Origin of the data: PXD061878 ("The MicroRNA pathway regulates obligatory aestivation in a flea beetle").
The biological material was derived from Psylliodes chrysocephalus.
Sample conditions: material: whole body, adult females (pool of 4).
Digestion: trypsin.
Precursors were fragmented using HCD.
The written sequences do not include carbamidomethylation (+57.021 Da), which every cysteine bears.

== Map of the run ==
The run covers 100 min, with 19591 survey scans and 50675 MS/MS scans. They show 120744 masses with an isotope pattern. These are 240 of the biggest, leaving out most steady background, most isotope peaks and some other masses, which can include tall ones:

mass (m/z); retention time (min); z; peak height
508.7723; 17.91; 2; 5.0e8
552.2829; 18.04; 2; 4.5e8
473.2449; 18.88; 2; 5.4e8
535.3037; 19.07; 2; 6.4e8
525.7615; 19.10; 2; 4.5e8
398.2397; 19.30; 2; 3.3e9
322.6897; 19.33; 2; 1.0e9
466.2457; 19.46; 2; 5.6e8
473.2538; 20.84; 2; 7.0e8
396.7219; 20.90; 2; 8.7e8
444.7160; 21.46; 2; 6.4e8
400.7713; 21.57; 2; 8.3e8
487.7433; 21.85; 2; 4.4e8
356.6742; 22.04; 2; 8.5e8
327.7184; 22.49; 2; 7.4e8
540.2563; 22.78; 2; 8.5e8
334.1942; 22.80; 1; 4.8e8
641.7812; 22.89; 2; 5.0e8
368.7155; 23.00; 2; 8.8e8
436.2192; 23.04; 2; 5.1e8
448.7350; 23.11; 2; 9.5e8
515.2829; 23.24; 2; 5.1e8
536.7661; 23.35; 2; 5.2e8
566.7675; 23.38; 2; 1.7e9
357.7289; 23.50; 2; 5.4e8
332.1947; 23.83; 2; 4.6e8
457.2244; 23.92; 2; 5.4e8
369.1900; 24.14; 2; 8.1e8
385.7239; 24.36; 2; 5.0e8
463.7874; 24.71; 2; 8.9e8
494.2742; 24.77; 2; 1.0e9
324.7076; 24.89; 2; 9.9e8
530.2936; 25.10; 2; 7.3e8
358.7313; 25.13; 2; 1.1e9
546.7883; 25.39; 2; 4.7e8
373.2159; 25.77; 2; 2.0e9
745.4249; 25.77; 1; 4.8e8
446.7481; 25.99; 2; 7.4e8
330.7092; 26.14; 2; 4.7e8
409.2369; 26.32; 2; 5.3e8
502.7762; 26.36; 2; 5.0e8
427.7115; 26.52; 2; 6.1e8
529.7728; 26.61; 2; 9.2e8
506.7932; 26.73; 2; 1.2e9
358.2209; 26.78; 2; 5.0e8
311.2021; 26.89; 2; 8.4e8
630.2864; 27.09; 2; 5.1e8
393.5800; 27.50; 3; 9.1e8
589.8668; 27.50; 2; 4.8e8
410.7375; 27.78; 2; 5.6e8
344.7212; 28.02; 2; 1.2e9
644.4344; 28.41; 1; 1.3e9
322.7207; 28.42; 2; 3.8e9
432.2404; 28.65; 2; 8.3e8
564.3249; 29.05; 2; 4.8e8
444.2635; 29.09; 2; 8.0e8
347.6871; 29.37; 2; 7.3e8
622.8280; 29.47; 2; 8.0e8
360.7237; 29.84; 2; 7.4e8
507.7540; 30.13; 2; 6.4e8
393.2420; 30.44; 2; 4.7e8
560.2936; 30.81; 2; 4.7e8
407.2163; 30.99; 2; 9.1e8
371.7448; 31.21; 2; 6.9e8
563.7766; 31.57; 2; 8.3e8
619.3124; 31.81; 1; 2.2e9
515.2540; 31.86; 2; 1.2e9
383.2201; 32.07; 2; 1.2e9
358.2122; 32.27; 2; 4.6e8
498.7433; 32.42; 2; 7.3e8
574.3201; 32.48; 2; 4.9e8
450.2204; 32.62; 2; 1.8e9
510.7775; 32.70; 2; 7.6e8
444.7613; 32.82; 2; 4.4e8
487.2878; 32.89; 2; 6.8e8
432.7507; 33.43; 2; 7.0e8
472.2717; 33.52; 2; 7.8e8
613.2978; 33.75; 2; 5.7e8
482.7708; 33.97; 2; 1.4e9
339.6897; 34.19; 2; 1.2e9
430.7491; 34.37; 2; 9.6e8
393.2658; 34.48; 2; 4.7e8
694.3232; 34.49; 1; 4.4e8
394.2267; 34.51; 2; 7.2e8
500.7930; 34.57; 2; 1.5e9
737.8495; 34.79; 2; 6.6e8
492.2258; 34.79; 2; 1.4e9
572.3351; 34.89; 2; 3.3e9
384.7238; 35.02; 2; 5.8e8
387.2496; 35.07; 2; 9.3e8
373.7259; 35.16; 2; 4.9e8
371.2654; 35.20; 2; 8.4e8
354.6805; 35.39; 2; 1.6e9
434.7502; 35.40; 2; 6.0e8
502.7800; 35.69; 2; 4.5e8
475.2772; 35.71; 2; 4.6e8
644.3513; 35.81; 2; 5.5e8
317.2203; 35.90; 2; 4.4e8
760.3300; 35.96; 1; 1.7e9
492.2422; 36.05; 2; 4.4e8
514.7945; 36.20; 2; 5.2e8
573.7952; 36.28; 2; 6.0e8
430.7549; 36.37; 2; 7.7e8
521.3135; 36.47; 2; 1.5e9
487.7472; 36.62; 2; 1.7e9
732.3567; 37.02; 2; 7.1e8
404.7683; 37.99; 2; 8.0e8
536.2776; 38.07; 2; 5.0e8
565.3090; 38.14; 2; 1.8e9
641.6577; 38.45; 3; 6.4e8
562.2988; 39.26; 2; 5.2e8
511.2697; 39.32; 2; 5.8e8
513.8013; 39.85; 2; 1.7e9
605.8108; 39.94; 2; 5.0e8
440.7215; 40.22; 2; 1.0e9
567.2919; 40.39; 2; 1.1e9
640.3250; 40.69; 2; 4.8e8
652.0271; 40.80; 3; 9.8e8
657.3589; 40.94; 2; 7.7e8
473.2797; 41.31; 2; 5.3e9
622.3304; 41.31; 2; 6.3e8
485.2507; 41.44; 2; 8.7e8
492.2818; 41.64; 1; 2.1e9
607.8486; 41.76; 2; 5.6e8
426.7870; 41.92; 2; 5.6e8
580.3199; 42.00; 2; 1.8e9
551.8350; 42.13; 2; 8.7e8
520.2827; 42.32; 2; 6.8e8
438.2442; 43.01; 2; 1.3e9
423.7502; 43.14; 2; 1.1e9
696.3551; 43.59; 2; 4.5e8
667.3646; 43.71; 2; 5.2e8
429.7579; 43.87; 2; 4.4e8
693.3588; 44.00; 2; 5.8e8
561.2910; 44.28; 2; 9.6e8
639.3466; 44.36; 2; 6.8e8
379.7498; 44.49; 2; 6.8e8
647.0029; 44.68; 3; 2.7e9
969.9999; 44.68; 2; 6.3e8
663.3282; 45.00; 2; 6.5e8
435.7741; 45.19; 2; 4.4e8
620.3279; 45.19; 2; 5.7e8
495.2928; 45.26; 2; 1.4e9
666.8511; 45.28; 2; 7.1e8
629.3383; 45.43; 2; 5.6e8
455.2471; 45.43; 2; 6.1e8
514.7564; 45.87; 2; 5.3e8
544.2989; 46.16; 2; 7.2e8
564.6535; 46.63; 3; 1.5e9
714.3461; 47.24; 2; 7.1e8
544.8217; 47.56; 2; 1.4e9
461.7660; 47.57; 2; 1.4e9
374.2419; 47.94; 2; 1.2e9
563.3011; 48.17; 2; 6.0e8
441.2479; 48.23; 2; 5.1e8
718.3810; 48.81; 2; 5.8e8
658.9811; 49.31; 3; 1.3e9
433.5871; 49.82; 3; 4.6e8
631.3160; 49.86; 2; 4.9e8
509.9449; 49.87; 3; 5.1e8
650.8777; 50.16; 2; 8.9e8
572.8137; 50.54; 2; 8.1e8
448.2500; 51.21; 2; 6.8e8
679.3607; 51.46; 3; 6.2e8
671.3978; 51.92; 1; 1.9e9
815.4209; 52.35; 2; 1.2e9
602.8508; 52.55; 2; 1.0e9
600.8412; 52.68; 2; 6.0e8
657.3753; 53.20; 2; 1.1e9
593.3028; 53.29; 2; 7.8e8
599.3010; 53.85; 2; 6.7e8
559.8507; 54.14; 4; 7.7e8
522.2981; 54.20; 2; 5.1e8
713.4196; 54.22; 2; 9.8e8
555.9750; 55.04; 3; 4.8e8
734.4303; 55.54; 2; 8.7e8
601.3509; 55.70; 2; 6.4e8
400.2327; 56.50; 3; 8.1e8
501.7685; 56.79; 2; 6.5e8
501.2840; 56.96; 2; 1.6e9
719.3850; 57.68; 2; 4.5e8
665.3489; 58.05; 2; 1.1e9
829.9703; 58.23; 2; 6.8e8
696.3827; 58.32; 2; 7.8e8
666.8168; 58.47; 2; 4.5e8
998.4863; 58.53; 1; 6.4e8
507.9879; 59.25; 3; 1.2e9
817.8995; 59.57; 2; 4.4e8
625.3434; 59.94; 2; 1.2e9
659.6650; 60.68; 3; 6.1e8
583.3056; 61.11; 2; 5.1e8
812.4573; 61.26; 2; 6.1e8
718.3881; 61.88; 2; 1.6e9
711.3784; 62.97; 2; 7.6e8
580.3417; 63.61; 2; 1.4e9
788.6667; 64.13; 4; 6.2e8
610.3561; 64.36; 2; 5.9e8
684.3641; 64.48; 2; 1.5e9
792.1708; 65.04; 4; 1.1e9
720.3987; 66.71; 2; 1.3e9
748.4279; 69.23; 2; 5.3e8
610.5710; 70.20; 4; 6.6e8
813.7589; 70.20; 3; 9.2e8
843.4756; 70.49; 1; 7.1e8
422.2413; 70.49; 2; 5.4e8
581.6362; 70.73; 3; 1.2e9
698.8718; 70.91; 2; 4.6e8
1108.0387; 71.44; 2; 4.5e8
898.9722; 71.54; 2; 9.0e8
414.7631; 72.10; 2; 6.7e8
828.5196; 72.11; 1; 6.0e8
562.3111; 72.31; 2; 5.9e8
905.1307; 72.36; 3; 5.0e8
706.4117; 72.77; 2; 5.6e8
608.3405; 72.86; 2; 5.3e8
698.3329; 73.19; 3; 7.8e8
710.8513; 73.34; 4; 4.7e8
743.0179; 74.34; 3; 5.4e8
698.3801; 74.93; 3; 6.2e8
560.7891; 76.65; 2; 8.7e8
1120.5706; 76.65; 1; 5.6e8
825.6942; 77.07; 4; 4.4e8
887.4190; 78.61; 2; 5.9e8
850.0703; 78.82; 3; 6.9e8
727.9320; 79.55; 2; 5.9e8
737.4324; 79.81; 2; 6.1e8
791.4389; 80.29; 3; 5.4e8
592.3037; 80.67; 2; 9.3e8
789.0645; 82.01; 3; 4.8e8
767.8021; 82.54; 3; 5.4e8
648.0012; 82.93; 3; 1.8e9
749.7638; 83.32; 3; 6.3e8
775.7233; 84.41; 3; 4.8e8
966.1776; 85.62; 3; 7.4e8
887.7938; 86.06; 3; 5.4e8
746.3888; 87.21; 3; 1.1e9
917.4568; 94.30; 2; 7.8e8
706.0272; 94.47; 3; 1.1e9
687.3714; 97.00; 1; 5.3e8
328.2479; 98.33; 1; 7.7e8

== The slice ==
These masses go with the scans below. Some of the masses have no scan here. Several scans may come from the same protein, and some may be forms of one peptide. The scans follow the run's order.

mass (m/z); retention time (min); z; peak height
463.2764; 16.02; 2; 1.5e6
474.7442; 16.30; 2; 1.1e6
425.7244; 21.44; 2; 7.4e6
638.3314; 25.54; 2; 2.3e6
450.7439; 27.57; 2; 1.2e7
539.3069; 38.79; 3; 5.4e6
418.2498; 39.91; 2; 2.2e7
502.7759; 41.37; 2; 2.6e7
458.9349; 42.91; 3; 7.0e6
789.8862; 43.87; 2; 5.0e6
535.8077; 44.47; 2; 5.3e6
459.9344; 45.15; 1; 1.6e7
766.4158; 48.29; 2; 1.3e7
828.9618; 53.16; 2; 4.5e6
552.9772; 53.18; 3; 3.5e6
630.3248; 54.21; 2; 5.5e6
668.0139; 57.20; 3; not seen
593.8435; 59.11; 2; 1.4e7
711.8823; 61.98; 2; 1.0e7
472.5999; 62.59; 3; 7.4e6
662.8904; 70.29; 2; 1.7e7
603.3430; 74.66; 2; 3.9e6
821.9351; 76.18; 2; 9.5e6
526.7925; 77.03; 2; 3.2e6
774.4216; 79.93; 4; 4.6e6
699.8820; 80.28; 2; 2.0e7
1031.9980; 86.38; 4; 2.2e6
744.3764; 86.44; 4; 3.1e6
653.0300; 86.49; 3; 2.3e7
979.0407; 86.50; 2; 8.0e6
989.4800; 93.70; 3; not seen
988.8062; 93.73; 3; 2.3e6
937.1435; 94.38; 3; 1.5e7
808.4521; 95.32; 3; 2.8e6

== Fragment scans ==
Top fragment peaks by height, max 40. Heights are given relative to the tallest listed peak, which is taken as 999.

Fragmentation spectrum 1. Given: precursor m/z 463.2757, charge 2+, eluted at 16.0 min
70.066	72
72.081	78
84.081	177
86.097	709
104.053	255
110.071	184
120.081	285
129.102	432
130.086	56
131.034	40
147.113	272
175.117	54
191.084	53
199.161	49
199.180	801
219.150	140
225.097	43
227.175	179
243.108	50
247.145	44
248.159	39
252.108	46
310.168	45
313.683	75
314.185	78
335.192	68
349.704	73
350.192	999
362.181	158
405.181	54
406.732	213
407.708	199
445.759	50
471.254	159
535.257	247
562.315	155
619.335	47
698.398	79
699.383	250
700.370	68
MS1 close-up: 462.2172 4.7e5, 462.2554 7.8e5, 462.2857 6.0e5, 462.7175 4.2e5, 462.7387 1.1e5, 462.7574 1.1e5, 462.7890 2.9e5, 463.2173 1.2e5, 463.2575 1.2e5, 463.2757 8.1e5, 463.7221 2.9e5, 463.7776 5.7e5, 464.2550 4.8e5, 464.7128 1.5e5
Interpreted peaks: y1 (147.113), y2 (248.159), y3 (335.192), y5 (562.315), y6 (699.383), y6^2 (350.192), y7^2 (406.732), b2 (227.175), y1-18 (129.102), y1-17 (130.086), a2 (199.180), HN internal (252.108), imm. K-17 (84.081), imm. L/I (86.097), imm. H (110.071)
Suggested sequence: LIHNLSTK, 0.99

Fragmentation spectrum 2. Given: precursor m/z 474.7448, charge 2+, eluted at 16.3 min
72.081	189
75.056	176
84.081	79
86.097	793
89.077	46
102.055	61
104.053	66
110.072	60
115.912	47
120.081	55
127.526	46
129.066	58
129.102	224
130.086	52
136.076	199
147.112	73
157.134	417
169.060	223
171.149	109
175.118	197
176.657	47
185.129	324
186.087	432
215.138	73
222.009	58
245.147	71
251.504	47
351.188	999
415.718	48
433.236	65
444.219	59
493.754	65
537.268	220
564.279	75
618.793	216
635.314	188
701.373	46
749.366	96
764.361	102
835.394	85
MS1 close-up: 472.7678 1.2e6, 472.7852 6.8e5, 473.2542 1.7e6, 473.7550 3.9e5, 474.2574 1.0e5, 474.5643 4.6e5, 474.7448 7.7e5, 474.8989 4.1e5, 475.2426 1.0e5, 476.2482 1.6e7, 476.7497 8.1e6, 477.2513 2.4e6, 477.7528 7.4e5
Interpreted peaks: y1 (147.112), y5 (433.236), y6 (564.279), y7 (635.314), y8 (764.361), y9 (835.394), b2 (185.129), y1-18 (129.102), y1-17 (130.086), a2 (157.134), imm. K-17 (84.081), imm. L/I (86.097), imm. E (102.055), imm. M (104.053)
Suggested sequence: LAEAMGTAGK, 0.98

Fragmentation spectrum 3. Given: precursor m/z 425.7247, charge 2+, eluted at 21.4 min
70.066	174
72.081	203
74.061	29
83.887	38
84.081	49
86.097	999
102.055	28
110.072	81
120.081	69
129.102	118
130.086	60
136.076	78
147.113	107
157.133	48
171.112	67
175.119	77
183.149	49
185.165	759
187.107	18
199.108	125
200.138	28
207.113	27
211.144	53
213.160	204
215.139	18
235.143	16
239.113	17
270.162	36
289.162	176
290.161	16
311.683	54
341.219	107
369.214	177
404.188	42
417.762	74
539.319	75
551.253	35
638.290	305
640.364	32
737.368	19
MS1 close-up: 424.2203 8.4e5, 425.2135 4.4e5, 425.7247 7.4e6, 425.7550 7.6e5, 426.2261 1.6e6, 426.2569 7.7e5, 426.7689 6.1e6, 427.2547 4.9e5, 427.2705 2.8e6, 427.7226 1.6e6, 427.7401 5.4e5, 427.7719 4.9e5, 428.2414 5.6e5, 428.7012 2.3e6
Interpreted peaks: y1 (175.119), y2 (289.162), y3 (404.188), y4 (551.253), y5 (638.290), b2 (213.160), a2 (185.165), VS internal (187.107), imm. V (72.081), imm. L/I (86.097), imm. F (120.081)
Suggested sequence: IVSFDNR, 0.99

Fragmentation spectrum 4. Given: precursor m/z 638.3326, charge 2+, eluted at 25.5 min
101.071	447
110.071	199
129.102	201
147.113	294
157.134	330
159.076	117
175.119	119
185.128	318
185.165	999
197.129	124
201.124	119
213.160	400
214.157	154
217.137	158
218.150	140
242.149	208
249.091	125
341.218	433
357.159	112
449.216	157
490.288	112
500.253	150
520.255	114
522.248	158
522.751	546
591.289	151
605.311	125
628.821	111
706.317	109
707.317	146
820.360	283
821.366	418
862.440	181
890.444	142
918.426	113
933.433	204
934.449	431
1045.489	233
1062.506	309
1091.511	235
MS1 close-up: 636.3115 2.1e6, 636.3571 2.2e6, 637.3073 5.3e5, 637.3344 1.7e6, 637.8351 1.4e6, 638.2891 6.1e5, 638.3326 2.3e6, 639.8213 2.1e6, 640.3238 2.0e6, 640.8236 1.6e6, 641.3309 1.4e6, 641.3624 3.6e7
Interpreted peaks: y1 (147.113), y4 (490.288), y5 (605.311), y8 (890.444), y10 (1091.511), b2 (185.128), y1-18 (129.102), a2 (157.134)
Suggested sequence: LASNGDIDTLEK, 0.75 or another sequence or form, 0.25

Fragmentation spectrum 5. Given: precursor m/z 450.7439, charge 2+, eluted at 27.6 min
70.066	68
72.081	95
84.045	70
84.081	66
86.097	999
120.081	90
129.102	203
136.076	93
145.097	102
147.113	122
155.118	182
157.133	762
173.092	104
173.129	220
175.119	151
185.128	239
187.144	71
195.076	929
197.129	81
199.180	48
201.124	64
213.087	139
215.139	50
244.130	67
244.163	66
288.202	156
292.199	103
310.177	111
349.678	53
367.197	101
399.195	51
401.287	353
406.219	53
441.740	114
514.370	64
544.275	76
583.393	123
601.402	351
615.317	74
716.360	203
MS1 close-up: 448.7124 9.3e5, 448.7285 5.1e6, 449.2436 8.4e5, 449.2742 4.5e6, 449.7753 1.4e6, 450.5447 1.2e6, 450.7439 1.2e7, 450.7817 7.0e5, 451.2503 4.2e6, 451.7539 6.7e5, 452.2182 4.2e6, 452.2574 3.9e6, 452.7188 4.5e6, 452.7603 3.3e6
Interpreted peaks: y1 (147.113), y2 (310.177), y4 (544.275), y5 (615.317), y6 (716.360), b2 (185.128), y1-18 (129.102), y6-18^2 (349.678), y7-18^2 (406.219), a2 (157.133), prec-18^2 (441.740), TA-28 internal (145.097), TA internal (173.092), LT-28 internal (187.144), LT-18 internal (197.129), LT internal (215.139), imm. K-17 (84.081), imm. L/I (86.097), imm. F (120.081), imm. Y (136.076)
Suggested sequence: ALTASFYK, 0.99

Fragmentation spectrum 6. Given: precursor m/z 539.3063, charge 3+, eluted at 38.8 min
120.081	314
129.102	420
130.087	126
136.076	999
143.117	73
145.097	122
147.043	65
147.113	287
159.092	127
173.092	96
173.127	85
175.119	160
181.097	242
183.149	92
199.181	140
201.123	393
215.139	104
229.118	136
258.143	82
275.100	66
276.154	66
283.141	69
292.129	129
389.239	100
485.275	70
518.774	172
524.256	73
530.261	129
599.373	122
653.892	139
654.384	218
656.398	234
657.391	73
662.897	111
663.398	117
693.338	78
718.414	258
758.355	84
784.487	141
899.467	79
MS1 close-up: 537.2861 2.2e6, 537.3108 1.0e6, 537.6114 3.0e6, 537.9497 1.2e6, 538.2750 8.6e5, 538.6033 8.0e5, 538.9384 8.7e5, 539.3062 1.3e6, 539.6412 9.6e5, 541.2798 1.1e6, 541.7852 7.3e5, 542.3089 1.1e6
Interpreted peaks: y1 (147.113), y6 (656.398), y7 (784.487), y12^2 (662.897), b2 (292.129), y1-18 (129.102), y1-17 (130.087), y12-18^2 (653.892), y12-17^2 (654.384), y13-17^2 (718.414), b2-17 (275.100), imm. Y (136.076), y12^2+i (663.398)
Suggested sequence: YQQEGLIKPLEGLK, 0.90

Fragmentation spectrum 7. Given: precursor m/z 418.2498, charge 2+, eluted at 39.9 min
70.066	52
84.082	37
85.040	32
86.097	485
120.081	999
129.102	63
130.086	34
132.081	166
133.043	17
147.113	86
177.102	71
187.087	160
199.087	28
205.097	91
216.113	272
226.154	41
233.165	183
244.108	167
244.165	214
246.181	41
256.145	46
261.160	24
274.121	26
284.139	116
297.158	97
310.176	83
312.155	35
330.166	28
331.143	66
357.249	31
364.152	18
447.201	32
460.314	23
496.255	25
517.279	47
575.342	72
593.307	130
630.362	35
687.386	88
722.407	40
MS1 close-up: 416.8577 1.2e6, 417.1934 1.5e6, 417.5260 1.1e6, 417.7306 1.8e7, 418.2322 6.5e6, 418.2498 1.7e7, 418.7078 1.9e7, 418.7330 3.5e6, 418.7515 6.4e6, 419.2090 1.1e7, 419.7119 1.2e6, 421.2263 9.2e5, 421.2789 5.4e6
Interpreted peaks: y1 (147.113), y2 (246.181), y4 (460.314), y5 (575.342), y6 (722.407), b2 (261.160), y1-18 (129.102), y1-17 (130.086), a2 (233.165), DTL-18 internal (312.155), DTL internal (330.166), FDT internal (364.152), imm. K-17 (84.082), imm. L/I (86.097), imm. F (120.081)
Suggested sequence: LFDTLVK, 0.99

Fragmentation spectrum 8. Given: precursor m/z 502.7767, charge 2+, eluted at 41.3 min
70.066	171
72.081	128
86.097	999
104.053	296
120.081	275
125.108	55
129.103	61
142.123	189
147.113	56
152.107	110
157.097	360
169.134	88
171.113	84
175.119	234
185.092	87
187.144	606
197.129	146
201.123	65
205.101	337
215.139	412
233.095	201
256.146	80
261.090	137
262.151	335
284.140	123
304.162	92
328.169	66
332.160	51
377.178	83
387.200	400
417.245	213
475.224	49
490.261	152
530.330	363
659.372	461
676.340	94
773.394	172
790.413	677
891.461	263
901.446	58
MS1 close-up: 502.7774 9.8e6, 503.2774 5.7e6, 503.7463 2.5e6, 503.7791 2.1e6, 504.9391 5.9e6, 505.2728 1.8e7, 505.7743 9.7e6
Interpreted peaks: y1 (175.119), y2 (304.162), y3 (417.245), y4 (530.330), y5 (659.372), y6 (790.413), y7 (891.461), b2 (215.139), b4 (475.224), y6-17^2 (387.200), b2-18 (197.129), b3-18 (328.169), a2 (187.144), TM-28 internal (205.101), TM internal (233.095), ME internal (261.090), imm. L/I (86.097), imm. M (104.053)
Suggested sequence: LTMEILER, 0.99

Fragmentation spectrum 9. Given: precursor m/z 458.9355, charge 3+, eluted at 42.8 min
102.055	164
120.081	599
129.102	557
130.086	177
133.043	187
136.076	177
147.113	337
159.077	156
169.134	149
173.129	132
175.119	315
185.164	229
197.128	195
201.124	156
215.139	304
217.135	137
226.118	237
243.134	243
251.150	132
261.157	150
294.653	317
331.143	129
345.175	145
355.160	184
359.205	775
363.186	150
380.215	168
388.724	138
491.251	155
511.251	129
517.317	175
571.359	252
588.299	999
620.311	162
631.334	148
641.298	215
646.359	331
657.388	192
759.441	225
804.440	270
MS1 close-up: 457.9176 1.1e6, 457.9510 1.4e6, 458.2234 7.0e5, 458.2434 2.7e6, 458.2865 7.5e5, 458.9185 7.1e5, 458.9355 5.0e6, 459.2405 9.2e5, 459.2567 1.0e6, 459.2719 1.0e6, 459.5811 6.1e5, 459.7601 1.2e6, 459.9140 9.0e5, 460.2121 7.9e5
Interpreted peaks: y1 (175.119), y3 (359.205), y5 (571.359), b7 (804.440), imm. F (120.081)
Suggested sequence: LGKPFNFIVPSR, 0.90

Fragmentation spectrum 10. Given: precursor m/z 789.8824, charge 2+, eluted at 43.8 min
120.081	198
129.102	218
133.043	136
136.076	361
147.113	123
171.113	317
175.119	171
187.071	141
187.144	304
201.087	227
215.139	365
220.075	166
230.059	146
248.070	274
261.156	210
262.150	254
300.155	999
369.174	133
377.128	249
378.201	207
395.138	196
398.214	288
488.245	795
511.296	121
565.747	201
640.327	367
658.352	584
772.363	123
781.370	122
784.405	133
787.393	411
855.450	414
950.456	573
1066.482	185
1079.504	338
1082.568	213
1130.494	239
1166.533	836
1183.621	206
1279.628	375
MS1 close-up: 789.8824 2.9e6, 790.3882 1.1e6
Interpreted peaks: y1 (175.119), y2 (262.150), y4 (488.245), y6 (658.352), y7 (787.393), y8 (950.456), y9 (1079.504), y10 (1166.533), b2 (171.113), b3 (300.155), prec-17^2 (781.370), GE internal (187.071), imm. Y (136.076)
Suggested sequence: IGELSEYEGLPESR, 0.99

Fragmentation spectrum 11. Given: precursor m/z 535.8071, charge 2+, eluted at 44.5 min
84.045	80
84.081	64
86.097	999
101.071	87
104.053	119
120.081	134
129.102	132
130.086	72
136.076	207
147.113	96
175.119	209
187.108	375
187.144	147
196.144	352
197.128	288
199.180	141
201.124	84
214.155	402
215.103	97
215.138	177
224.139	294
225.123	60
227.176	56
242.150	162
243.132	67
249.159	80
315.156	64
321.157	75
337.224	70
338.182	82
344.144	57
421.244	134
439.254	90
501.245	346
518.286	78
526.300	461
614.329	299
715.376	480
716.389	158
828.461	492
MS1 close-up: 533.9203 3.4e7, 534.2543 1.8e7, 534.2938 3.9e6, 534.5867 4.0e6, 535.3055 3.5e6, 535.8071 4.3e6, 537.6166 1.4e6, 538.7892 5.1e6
Interpreted peaks: y1 (175.119), y2 (338.182), y3 (501.245), y4 (614.329), y5 (715.376), y6 (828.461), b2 (242.150), y2-17 (321.157), b2-18 (224.139), b2-17 (225.123), b3-18 (337.224), b4-17 (439.254), a1 (101.071), a2 (214.155), prec-18^2 (526.300), LT-28 internal (187.144), LT-18 internal (197.128), LL-28 internal (199.180), LT internal (215.138), LL internal (227.176), imm. Q-17 (84.045), imm. L/I (86.097), imm. Y (136.076)
Suggested sequence: QLLTLYYR picked at isotope +1, 0.99

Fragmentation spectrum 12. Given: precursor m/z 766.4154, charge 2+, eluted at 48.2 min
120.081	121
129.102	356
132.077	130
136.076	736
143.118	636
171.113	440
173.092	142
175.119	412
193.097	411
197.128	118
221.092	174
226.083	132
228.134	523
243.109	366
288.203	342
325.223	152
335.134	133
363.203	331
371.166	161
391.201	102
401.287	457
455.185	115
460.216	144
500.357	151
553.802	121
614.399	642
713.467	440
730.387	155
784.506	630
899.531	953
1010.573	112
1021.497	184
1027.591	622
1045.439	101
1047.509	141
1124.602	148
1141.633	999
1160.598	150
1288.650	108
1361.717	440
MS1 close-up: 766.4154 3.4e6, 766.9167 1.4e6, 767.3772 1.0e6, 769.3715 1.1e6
Interpreted peaks: y1 (175.119), y2 (288.203), y3 (401.287), y4 (500.357), y5 (614.399), y6 (713.467), y7 (784.506), y8 (899.531), y9 (1027.591), y10 (1141.633), y12 (1361.717), b2 (171.113), b3 (228.134), b4 (391.201), y9-17 (1010.573), y10-17 (1124.602), a2 (143.118), a4 (363.203), GY-28 internal (193.097), GY internal (221.092), NQ internal (243.109), GYN internal (335.134), imm. Y (136.076)
Suggested sequence: AVGYNQDAVNVILR, 0.99

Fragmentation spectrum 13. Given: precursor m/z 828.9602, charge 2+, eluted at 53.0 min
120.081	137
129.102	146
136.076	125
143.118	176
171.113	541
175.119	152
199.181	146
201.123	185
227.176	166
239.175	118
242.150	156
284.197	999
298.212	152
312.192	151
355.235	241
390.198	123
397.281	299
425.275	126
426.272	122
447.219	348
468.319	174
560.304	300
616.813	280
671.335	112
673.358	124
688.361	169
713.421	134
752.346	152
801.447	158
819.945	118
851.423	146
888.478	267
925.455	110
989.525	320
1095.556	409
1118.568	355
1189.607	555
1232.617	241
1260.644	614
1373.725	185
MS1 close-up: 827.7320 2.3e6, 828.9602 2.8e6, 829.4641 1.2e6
Interpreted peaks: y3 (390.198), y4 (447.219), y5 (560.304), y6 (688.361), y7 (801.447), y8 (888.478), y9 (989.525), y10 (1118.568), y11 (1189.607), y12 (1260.644), y13 (1373.725), b2 (171.113), b3 (284.197), b4 (397.281), b5 (468.319), y1-18 (129.102), y6-17 (671.335), a2 (143.118), LL-28 internal (199.181), SL internal (201.123), LL internal (227.176), LQ internal (242.150), LLA internal (298.212), LQL internal (355.235)
Suggested sequence: AVLLAAETSLQLGNEK, 0.99

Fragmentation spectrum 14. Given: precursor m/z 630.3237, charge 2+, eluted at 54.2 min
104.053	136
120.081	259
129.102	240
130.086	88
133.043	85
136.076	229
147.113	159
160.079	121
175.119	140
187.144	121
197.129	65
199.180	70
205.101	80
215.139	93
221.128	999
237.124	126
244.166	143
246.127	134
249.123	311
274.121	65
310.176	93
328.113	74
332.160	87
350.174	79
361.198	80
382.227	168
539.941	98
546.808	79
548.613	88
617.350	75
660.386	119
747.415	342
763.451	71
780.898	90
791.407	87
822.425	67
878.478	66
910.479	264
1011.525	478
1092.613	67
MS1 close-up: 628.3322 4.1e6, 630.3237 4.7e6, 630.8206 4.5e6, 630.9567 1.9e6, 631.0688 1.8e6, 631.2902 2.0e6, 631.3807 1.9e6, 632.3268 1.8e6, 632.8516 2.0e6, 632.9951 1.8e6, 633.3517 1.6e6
Interpreted peaks: y1 (175.119), y2 (361.198), y5 (660.386), y6 (747.415), y7 (910.479), y8 (1011.525), b2 (249.123), b3 (350.174), b3-18 (332.160), a2 (221.128), imm. F (120.081), imm. Y (136.076)
Suggested sequence: TFTYSSLVWR, 0.99

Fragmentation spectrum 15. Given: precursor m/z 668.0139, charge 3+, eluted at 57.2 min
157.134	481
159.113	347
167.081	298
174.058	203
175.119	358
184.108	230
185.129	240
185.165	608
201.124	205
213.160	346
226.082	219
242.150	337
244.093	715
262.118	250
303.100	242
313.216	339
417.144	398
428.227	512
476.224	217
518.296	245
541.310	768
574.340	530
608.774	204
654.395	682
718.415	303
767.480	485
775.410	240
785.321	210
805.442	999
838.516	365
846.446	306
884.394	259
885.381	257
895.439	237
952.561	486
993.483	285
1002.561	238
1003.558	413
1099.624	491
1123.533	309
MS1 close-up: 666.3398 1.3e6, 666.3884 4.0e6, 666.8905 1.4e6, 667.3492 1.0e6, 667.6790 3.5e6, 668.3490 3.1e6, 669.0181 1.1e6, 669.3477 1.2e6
Interpreted peaks: y4 (428.227), y5 (541.310), y6 (654.395), y7 (767.480), y8 (838.516), y9 (952.561), y10 (1099.624), b7-18 (785.321), b8-18 (884.394), b8-17 (885.381)
Suggested sequence: QMSVNENVFNALIIGHSK picked at isotope +1, 0.90

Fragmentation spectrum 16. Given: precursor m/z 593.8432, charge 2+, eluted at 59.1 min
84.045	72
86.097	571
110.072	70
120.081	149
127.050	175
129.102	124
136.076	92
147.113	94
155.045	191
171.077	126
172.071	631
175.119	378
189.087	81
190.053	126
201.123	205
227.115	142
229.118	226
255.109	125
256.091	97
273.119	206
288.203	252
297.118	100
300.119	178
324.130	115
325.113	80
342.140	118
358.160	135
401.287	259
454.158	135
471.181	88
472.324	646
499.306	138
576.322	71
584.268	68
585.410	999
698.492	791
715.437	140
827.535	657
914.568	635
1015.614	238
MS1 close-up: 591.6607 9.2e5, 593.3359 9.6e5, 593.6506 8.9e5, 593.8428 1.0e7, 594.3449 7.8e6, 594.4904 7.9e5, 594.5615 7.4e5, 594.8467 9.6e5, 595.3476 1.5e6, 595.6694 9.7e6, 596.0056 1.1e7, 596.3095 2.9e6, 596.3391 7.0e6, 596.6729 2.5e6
Interpreted peaks: y1 (175.119), y2 (288.203), y3 (401.287), y4 (472.324), y5 (585.410), y6 (698.492), y7 (827.535), y8 (914.568), y9 (1015.614), b2 (172.071), b3 (273.119), y9-18^2 (499.306), b2-17 (155.045), b3-18 (255.109), b3-17 (256.091), b4-18 (342.140), b5-18 (471.181), b6-18 (584.268), TS-18 internal (171.077), TS internal (189.087), imm. E-18 (84.045), imm. L/I (86.097)
Suggested sequence: GNTSEILALLR, 0.99

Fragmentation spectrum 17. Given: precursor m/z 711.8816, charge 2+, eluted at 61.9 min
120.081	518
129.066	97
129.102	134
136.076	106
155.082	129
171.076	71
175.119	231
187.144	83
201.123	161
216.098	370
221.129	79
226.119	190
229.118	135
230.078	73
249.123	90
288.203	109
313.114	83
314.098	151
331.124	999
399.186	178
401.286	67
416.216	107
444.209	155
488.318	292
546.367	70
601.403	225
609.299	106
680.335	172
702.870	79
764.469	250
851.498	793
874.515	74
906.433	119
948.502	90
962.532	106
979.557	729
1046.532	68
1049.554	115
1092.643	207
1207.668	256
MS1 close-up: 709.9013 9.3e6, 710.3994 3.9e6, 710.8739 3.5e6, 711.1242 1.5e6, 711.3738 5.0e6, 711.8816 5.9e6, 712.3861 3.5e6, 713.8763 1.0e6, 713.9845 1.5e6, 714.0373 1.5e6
Interpreted peaks: y1 (175.119), y2 (288.203), y3 (401.286), y4 (488.318), y5 (601.403), y6 (764.469), y7 (851.498), y8 (979.557), y9 (1092.643), y10 (1207.668), b2 (216.098), b3 (331.124), b4 (444.209), y8-17 (962.532), b3-18 (313.114), b3-17 (314.098), a4 (416.216), IS internal (201.123), DL internal (229.118), ND internal (230.078), imm. Y (136.076)
Suggested sequence: TNDLQSYISIIR, 0.99

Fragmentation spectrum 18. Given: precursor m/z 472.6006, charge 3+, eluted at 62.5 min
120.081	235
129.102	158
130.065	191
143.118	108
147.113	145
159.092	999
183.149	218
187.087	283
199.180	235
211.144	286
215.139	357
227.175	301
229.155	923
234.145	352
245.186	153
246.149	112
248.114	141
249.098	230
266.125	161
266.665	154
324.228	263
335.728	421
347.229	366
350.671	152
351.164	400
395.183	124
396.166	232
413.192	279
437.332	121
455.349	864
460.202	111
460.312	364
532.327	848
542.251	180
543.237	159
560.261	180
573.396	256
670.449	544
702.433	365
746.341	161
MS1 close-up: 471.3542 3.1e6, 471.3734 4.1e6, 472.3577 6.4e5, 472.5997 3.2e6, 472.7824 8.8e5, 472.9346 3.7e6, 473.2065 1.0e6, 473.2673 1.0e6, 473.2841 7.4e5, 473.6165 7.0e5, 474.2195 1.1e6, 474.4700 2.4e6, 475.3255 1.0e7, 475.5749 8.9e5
Interpreted peaks: y1 (147.113), y2 (234.145), y3 (347.229), y4 (460.312), y5 (573.396), y6 (670.449), y6^2 (335.728), b2 (266.125), b3 (413.192), b4 (560.261), b5 (746.341), y1-18 (129.102), b2-18 (248.114), b2-17 (249.098), b3-18 (395.183), b3-17 (396.166), b4-18 (542.251), b4-17 (543.237), PL-28 internal (183.149), LI-28 internal (199.180), PL internal (211.144), LI internal (227.175), PLI internal (324.228), imm. F (120.081), imm. W (159.092)
Suggested sequence: QHFFWPLILSK, 0.99

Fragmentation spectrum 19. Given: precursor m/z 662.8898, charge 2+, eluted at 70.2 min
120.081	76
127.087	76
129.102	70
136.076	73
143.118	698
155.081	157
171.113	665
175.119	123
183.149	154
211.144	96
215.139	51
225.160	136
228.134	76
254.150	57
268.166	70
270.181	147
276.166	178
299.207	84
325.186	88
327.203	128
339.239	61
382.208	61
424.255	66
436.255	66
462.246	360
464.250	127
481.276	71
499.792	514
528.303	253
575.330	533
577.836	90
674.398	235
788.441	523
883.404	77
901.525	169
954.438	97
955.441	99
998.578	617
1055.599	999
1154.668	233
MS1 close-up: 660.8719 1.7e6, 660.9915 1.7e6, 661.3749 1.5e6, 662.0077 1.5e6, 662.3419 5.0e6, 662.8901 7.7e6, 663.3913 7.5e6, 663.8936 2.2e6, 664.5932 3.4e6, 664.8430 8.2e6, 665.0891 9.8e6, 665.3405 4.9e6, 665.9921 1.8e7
Interpreted peaks: y1 (175.119), y2 (276.166), y3 (462.246), y4 (575.330), y5 (674.398), y6 (788.441), y7 (901.525), y8 (998.578), y8^2 (499.792), y9 (1055.599), y9^2 (528.303), y10 (1154.668), y10^2 (577.836), b2 (171.113), b3 (270.181), b4 (327.203), b5 (424.255), a2 (143.118), a4 (299.207), GP-28 internal (127.087), GP internal (155.081), PL-28 internal (183.149), PL internal (211.144), LN internal (228.134), VGP internal (254.150), GPL internal (268.166), PLN internal (325.186), GPLN internal (382.208)
Suggested sequence: GIVGPLNVLWTR, 0.99

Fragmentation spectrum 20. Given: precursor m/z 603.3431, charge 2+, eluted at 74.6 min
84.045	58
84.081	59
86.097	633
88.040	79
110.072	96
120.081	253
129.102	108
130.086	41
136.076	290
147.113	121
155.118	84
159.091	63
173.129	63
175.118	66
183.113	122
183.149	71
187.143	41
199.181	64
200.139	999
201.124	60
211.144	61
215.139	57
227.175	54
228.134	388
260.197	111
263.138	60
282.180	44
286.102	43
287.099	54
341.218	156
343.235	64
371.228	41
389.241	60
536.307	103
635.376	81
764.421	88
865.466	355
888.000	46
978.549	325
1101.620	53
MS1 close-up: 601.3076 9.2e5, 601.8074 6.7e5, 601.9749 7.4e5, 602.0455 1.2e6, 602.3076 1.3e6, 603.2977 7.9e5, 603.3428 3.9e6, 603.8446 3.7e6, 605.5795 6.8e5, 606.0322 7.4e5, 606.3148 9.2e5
Interpreted peaks: y1 (147.113), y2 (260.197), y3 (389.241), y4 (536.307), y5 (635.376), y6 (764.421), y7 (865.466), y8 (978.549), b2 (228.134), b3 (341.218), y1-18 (129.102), y1-17 (130.086), y3-18 (371.228), a2 (200.139), LT-28 internal (187.143), LL-28 internal (199.181), LT internal (215.139), LL internal (227.175), imm. E-18 (84.045), imm. K-17 (84.081), imm. L/I (86.097), imm. F (120.081)
Suggested sequence: NLLTEVFELK, 0.99

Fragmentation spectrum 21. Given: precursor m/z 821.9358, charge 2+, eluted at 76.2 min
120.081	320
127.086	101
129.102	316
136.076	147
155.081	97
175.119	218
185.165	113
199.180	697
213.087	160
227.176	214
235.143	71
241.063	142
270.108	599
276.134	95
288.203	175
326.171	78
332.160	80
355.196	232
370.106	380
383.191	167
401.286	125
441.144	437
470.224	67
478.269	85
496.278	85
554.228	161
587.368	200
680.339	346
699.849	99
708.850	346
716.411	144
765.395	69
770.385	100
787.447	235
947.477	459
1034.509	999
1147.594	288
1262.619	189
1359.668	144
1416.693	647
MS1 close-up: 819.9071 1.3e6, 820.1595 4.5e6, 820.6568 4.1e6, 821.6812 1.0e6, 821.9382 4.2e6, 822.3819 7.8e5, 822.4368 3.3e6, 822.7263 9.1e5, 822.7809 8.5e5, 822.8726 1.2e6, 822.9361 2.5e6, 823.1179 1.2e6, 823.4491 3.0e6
Interpreted peaks: y1 (175.119), y2 (288.203), y3 (401.286), y4 (587.368), y5 (716.411), y6 (787.447), y7 (947.477), y8 (1034.509), y9 (1147.594), y10 (1262.619), y11 (1359.668), y11^2 (680.339), y12 (1416.693), y12^2 (708.850), y13^2 (765.395), b2 (227.176), b5 (496.278), y12-18^2 (699.849), b5-18 (478.269), a2 (199.180), GP-28 internal (127.086), GP internal (155.081), PD internal (213.087), GPD internal (270.108), PDL internal (326.171), IGPD internal (383.191)
Suggested sequence: LIGPDLSCAEWILR, 0.99

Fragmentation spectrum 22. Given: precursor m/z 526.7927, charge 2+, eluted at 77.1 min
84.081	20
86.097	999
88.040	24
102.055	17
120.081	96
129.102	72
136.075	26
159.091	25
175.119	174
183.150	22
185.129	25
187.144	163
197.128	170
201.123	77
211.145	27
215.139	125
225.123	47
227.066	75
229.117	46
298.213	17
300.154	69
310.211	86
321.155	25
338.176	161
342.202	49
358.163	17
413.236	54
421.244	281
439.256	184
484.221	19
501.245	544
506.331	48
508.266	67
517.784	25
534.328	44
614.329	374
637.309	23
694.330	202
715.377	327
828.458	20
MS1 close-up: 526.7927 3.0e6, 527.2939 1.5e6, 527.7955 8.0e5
Interpreted peaks: y1 (175.119), y3 (501.245), y4 (614.329), y5 (715.377), y6 (828.458), b2 (225.123), b4 (439.256), y2-17 (321.155), y3-17 (484.221), b4-18 (421.244), b5-18 (534.328), a2 (197.128), a3 (310.211), prec-18^2 (517.784), LT-28 internal (187.144), LT internal (215.139), imm. L/I (86.097), imm. Y (136.075)
Suggested sequence: [Gln->pyro-Glu]-QLLTLYYR, 0.99

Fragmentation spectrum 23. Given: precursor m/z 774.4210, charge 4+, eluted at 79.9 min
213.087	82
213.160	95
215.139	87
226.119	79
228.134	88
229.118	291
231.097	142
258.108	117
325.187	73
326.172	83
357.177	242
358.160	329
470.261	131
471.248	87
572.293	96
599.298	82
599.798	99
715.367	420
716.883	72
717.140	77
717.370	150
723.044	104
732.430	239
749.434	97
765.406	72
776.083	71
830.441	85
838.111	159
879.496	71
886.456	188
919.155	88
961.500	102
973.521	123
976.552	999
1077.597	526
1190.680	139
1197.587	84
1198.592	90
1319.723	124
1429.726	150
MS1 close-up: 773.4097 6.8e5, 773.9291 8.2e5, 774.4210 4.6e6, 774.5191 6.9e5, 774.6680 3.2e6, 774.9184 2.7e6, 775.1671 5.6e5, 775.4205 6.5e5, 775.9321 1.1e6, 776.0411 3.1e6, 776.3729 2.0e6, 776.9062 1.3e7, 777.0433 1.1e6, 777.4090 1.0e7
Interpreted peaks: y6 (749.434), y8 (973.521), y12 (1429.726), y12^2 (715.367), y20^3 (776.083), y21^3 (838.111), y24^3 (961.500), b2 (213.160), b4 (470.261), VQE internal (357.177)
Suggested sequence: LVQEIWNTLNKLNVPMDISHYNALLR, 0.90

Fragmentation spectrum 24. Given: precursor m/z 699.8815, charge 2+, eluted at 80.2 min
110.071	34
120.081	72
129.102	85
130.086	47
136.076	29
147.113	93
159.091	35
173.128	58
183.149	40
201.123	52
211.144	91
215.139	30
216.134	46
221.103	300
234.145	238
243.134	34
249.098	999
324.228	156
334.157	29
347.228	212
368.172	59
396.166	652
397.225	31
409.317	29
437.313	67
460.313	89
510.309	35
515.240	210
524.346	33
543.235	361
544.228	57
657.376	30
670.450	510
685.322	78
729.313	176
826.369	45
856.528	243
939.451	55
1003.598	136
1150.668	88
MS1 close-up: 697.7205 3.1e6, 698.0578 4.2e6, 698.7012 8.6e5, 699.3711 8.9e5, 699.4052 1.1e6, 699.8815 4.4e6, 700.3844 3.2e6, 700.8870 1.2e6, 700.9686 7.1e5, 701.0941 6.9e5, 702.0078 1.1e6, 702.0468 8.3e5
Compared with scan 18, the neutral mass is about 17.03 Da lighter. The peaks in common include scan 18's y1, y2, y3, y4 and y6. Moved by the same mass: scan 18's b2 to 249.098, b3 to 396.166, b4 to 543.235, b5 to 729.313.
Interpreted peaks: y1 (147.113), y2 (234.145), y3 (347.228), y4 (460.313), y6 (670.450), y7 (856.528), y8 (1003.598), y9 (1150.668), b2 (249.098), b3 (396.166), b4 (543.235), b5 (729.313), b6 (826.369), b7 (939.451), y1-18 (129.102), y1-17 (130.086), y2-18 (216.134), a2 (221.103), a3 (368.172), a4 (515.240), LS-28 internal (173.128), PL-28 internal (183.149), LS internal (201.123), PL internal (211.144), PLI internal (324.228), FW internal (334.157), WPL internal (397.225), PLIL internal (437.313), WPLI internal (510.309), PLILS internal (524.346), imm. H (110.071), imm. F (120.081), imm. W (159.091)
Suggested sequence: [Gln->pyro-Glu]-QHFFWPLILSK, 0.99

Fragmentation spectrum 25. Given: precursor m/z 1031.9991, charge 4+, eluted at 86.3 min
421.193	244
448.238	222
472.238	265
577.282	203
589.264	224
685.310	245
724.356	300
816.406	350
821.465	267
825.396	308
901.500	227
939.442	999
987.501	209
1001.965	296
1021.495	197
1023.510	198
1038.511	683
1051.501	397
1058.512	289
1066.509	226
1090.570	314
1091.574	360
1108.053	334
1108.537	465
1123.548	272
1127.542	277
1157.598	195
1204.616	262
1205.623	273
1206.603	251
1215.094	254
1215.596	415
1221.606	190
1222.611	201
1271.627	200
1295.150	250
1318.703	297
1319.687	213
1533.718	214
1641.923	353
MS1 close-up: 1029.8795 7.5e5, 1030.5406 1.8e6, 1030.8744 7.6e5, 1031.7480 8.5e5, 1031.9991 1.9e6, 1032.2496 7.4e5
Interpreted peaks: y4 (448.238), y5 (577.282), y6 (724.356), y7 (825.396), y8 (939.442), y9 (1038.511), y17^2 (1001.965), y18^2 (1051.501), y19^2 (1108.053), y20^2 (1157.598), y21^2 (1215.094), y22^2 (1271.627), b9 (816.406), b12 (1058.512), y9-17 (1021.495), b8-18 (685.310), y21^2+i (1215.596)
Suggested sequence: TASVSEGAIGNAYSCLLDVLVSENKYDEVVNTFEEATK picked at isotope +2, 0.90

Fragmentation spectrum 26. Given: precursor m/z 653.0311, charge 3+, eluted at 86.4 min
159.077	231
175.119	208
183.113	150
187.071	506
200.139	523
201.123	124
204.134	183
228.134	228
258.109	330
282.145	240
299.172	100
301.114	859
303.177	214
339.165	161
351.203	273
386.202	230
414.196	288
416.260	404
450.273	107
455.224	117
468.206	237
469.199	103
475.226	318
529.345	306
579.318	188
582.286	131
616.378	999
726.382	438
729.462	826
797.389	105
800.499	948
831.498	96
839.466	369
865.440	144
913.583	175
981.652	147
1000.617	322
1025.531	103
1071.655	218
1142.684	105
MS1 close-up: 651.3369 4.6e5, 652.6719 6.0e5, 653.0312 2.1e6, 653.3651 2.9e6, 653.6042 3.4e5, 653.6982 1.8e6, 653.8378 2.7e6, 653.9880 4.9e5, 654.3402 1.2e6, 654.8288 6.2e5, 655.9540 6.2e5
Interpreted peaks: y1 (175.119), y2 (303.177), y3 (416.260), y4 (529.345), y5 (616.378), y6 (729.462), y7 (800.499), y8 (913.583), y9 (1000.617), y10 (1071.655), y11 (1142.684), b2 (187.071), b3 (301.114), b4 (414.196), b6-18 (582.286), a2 (159.077), a4 (386.202), IS-18 internal (183.113), NI-28 internal (200.139), IS internal (201.123), NI internal (228.134), ANI internal (299.172)
Suggested sequence: DANISVGSAAASLAISLLQR, 0.99

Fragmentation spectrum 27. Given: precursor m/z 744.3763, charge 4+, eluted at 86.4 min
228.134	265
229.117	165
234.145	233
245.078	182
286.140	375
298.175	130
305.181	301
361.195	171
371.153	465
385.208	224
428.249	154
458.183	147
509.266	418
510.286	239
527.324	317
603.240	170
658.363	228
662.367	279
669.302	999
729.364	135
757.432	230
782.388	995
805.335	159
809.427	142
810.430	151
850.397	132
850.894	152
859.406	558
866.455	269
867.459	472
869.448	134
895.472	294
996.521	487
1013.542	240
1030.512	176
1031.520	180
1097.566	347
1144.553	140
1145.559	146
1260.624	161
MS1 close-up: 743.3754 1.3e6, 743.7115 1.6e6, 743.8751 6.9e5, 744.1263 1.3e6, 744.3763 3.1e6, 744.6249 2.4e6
Interpreted peaks: y2 (234.145), y3 (305.181), y5 (509.266), y6 (669.302), y7 (782.388), y8 (895.472), y9 (996.521), y10 (1097.566), y11 (1260.624), y16^2 (859.406), b4 (428.249), b5 (527.324), b6 (658.363), b7 (757.432), b10 (1013.542), y16-18^2 (850.397), y16-17^2 (850.894), b5-17 (510.286), IN internal (228.134), PSAD internal (371.153)
Suggested sequence: SIINVMVQAGLEPSADSYTTLLCGFASK picked at isotope +2, 0.99

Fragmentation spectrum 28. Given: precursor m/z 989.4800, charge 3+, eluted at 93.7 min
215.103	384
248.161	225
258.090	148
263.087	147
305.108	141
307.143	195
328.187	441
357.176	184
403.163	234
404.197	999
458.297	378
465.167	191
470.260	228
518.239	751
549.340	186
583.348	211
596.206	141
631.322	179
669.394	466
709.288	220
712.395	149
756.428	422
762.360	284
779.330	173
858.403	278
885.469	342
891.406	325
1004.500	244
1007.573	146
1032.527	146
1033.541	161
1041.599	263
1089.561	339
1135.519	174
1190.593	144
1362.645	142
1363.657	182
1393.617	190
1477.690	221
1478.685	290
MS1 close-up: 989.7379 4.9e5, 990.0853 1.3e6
Interpreted peaks: y2 (248.161), y4 (458.297), y6 (669.394), y7 (756.428), y8 (885.469), y9 (1032.527), y10 (1089.561), y13 (1362.645), y14 (1477.690), b2 (215.103), b3 (328.187), b8 (858.403), LCE internal (403.163), y13+i (1363.657), y14+i (1478.685)
Suggested sequence: DVLMGDNILCELIDGDTGFESPNPITK picked at isotope +3, 0.99

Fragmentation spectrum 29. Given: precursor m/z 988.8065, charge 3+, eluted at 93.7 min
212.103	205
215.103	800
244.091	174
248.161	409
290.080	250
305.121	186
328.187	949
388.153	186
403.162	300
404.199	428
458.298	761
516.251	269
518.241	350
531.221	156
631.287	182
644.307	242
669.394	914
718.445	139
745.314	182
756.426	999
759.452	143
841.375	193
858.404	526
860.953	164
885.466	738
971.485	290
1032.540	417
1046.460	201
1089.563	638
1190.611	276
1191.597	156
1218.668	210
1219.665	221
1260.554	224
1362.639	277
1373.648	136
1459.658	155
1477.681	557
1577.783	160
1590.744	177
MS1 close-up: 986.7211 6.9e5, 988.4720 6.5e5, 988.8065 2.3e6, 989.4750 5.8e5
Interpreted peaks: y2 (248.161), y4 (458.298), y6 (669.394), y7 (756.426), y8 (885.466), y9 (1032.540), y10 (1089.563), y11 (1190.611), y13 (1362.639), y14 (1477.681), y15 (1590.744), b2 (215.103), b3 (328.187), b5 (516.251), b6 (631.287), b7 (745.314), b8 (858.404), b9 (971.485), b11 (1260.554), b12 (1373.648), y12-18^2 (644.307), y14-18 (1459.658), b8-17 (841.375), PN internal (212.103), CE internal (290.080), LCE internal (403.162)
Suggested sequence: DVLMGDNILCELIDGDTGFESPNPITK picked at isotope +1, 0.99

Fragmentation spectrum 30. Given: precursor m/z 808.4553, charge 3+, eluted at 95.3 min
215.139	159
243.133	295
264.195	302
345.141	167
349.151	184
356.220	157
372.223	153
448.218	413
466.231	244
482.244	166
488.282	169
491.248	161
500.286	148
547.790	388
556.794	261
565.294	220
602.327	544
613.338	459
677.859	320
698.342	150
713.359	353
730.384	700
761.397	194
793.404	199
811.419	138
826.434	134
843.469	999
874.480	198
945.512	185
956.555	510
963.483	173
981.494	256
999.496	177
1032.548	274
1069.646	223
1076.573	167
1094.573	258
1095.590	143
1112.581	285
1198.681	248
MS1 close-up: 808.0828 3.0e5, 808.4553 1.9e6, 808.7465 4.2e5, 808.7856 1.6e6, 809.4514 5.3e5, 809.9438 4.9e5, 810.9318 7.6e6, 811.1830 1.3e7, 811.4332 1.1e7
Interpreted peaks: y4 (488.282), y5 (602.327), y6 (730.384), y7 (843.469), y8 (956.555), y9 (1069.646), y10 (1198.681), b7 (698.342), b8 (811.419), b10 (999.496), b11 (1112.581), y6-17 (713.359), y7-17 (826.434), b5-18 (466.231), b6-18 (565.294), b8-18 (793.404), b10-18 (981.494), b11-18 (1094.573), TL internal (215.139), IE internal (243.133), LIE internal (356.220)
Suggested sequence: EPASVVDLSTLIELLLQNNNIK, 0.99

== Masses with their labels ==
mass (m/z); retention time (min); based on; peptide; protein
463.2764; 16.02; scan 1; LIHNLSTK; PROP1-like PPR domain-containing protein (A0A9P0CKM2)
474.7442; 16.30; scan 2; LAEAMGTAGK; Uncharacterized protein (A0A9P0CJH3)
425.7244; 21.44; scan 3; IVSFDNR; PROP1-like PPR domain-containing protein (A0A9P0CKM2)
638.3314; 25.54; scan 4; LASNGDIDTLEK (uncertain); PROP1-like PPR domain-containing protein (A0A9P0CKM2), if the peptide is right
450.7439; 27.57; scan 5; ALTASFYK; PROP1-like PPR domain-containing protein (A0A9P0CKM2)
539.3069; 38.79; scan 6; YQQEGLIKPLEGLK; PROP1-like PPR domain-containing protein (A0A9P0CKM2)
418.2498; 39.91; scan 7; LFDTLVK; PROP1-like PPR domain-containing protein (A0A9P0CKM2)
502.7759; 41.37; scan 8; LTMEILER; PROP1-like PPR domain-containing protein (A0A9P0CKM2)
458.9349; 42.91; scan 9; LGKPFNFIVPSR; PROP1-like PPR domain-containing protein (A0A9P0CKM2)
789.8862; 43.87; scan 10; IGELSEYEGLPESR; Uncharacterized protein (A0A9P0GAN1)
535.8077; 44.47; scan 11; QLLTLYYR picked at isotope +1; PROP1-like PPR domain-containing protein (A0A9P0CKM2)
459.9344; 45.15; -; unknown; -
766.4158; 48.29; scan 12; AVGYNQDAVNVILR; PROP1-like PPR domain-containing protein (A0A9P0CKM2)
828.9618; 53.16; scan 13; AVLLAAETSLQLGNEK; PROP1-like PPR domain-containing protein (A0A9P0CKM2)
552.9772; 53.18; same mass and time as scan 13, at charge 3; AVLLAAETSLQLGNEK; PROP1-like PPR domain-containing protein (A0A9P0CKM2)
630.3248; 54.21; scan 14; TFTYSSLVWR; PROP1-like PPR domain-containing protein (A0A9P0CKM2)
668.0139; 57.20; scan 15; QMSVNENVFNALIIGHSK picked at isotope +1; PROP1-like PPR domain-containing protein (A0A9P0CKM2)
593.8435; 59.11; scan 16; GNTSEILALLR; PROP1-like PPR domain-containing protein (A0A9P0CKM2)
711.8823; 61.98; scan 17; TNDLQSYISIIR; PROP1-like PPR domain-containing protein (A0A9P0CKM2)
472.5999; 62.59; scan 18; QHFFWPLILSK; PROP1-like PPR domain-containing protein (A0A9P0CKM2)
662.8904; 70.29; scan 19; GIVGPLNVLWTR; PROP1-like PPR domain-containing protein (A0A9P0CKM2)
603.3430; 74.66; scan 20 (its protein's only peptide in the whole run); NLLTEVFELK; THO complex subunit 5 (A0A9P0CW74) (rests on one peptide)
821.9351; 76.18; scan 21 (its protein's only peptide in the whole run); LIGPDLSCAEWILR; ATP synthase subunit s, mitochondrial (A0A9P0CNF6) (rests on one peptide)
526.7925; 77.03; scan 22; [Gln->pyro-Glu]-QLLTLYYR; PROP1-like PPR domain-containing protein (A0A9P0CKM2)
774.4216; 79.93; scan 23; LVQEIWNTLNKLNVPMDISHYNALLR; PROP1-like PPR domain-containing protein (A0A9P0CKM2)
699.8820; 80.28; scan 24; [Gln->pyro-Glu]-QHFFWPLILSK; PROP1-like PPR domain-containing protein (A0A9P0CKM2)
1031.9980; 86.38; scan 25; TASVSEGAIGNAYSCLLDVLVSENKYDEVVNTFEEATK picked at isotope +2; PROP1-like PPR domain-containing protein (A0A9P0CKM2)
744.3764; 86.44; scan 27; SIINVMVQAGLEPSADSYTTLLCGFASK picked at isotope +2; PROP1-like PPR domain-containing protein (A0A9P0CKM2)
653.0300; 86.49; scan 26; DANISVGSAAASLAISLLQR; PROP1-like PPR domain-containing protein (A0A9P0CKM2)
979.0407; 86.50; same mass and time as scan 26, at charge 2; DANISVGSAAASLAISLLQR; PROP1-like PPR domain-containing protein (A0A9P0CKM2)
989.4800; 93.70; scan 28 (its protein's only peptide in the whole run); DVLMGDNILCELIDGDTGFESPNPITK picked at isotope +3; THO complex subunit 5 (A0A9P0CW74) (rests on one peptide)
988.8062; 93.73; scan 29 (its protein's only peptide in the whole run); DVLMGDNILCELIDGDTGFESPNPITK picked at isotope +1; THO complex subunit 5 (A0A9P0CW74) (rests on one peptide)
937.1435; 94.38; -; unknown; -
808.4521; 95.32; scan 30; EPASVVDLSTLIELLLQNNNIK; PROP1-like PPR domain-containing protein (A0A9P0CKM2)

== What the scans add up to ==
- Scans 1, 3, 5, 6, 7, 8, 9, 11, 12, 13, 14, 15, 16, 17, 18, 19, 22, 23, 24, 25, 26, 27 and 30: 21 peptides of PROP1-like PPR domain-containing protein (PSYICH_LOCUS3063, A0A9P0CKM2). These scans cover residues 123-148, 205-222, 231-258, 309-322, 386-401, 419-429, 467-497, 522-541, 663-670, 680-687, 784-793, 810-816, 932-945, 1056-1077, 1082-1089, 1130-1136, 1203-1214, 1265-1302 and 1324-1335 of its 1349 residues. Scan 4 may belong here too.
- Scans 20, 28 and 29: 2 peptides of THO complex subunit 5 (PSYICH_LOCUS7443, A0A9P0CW74). These scans cover residues 60-69 and 404-430 of its 677 residues.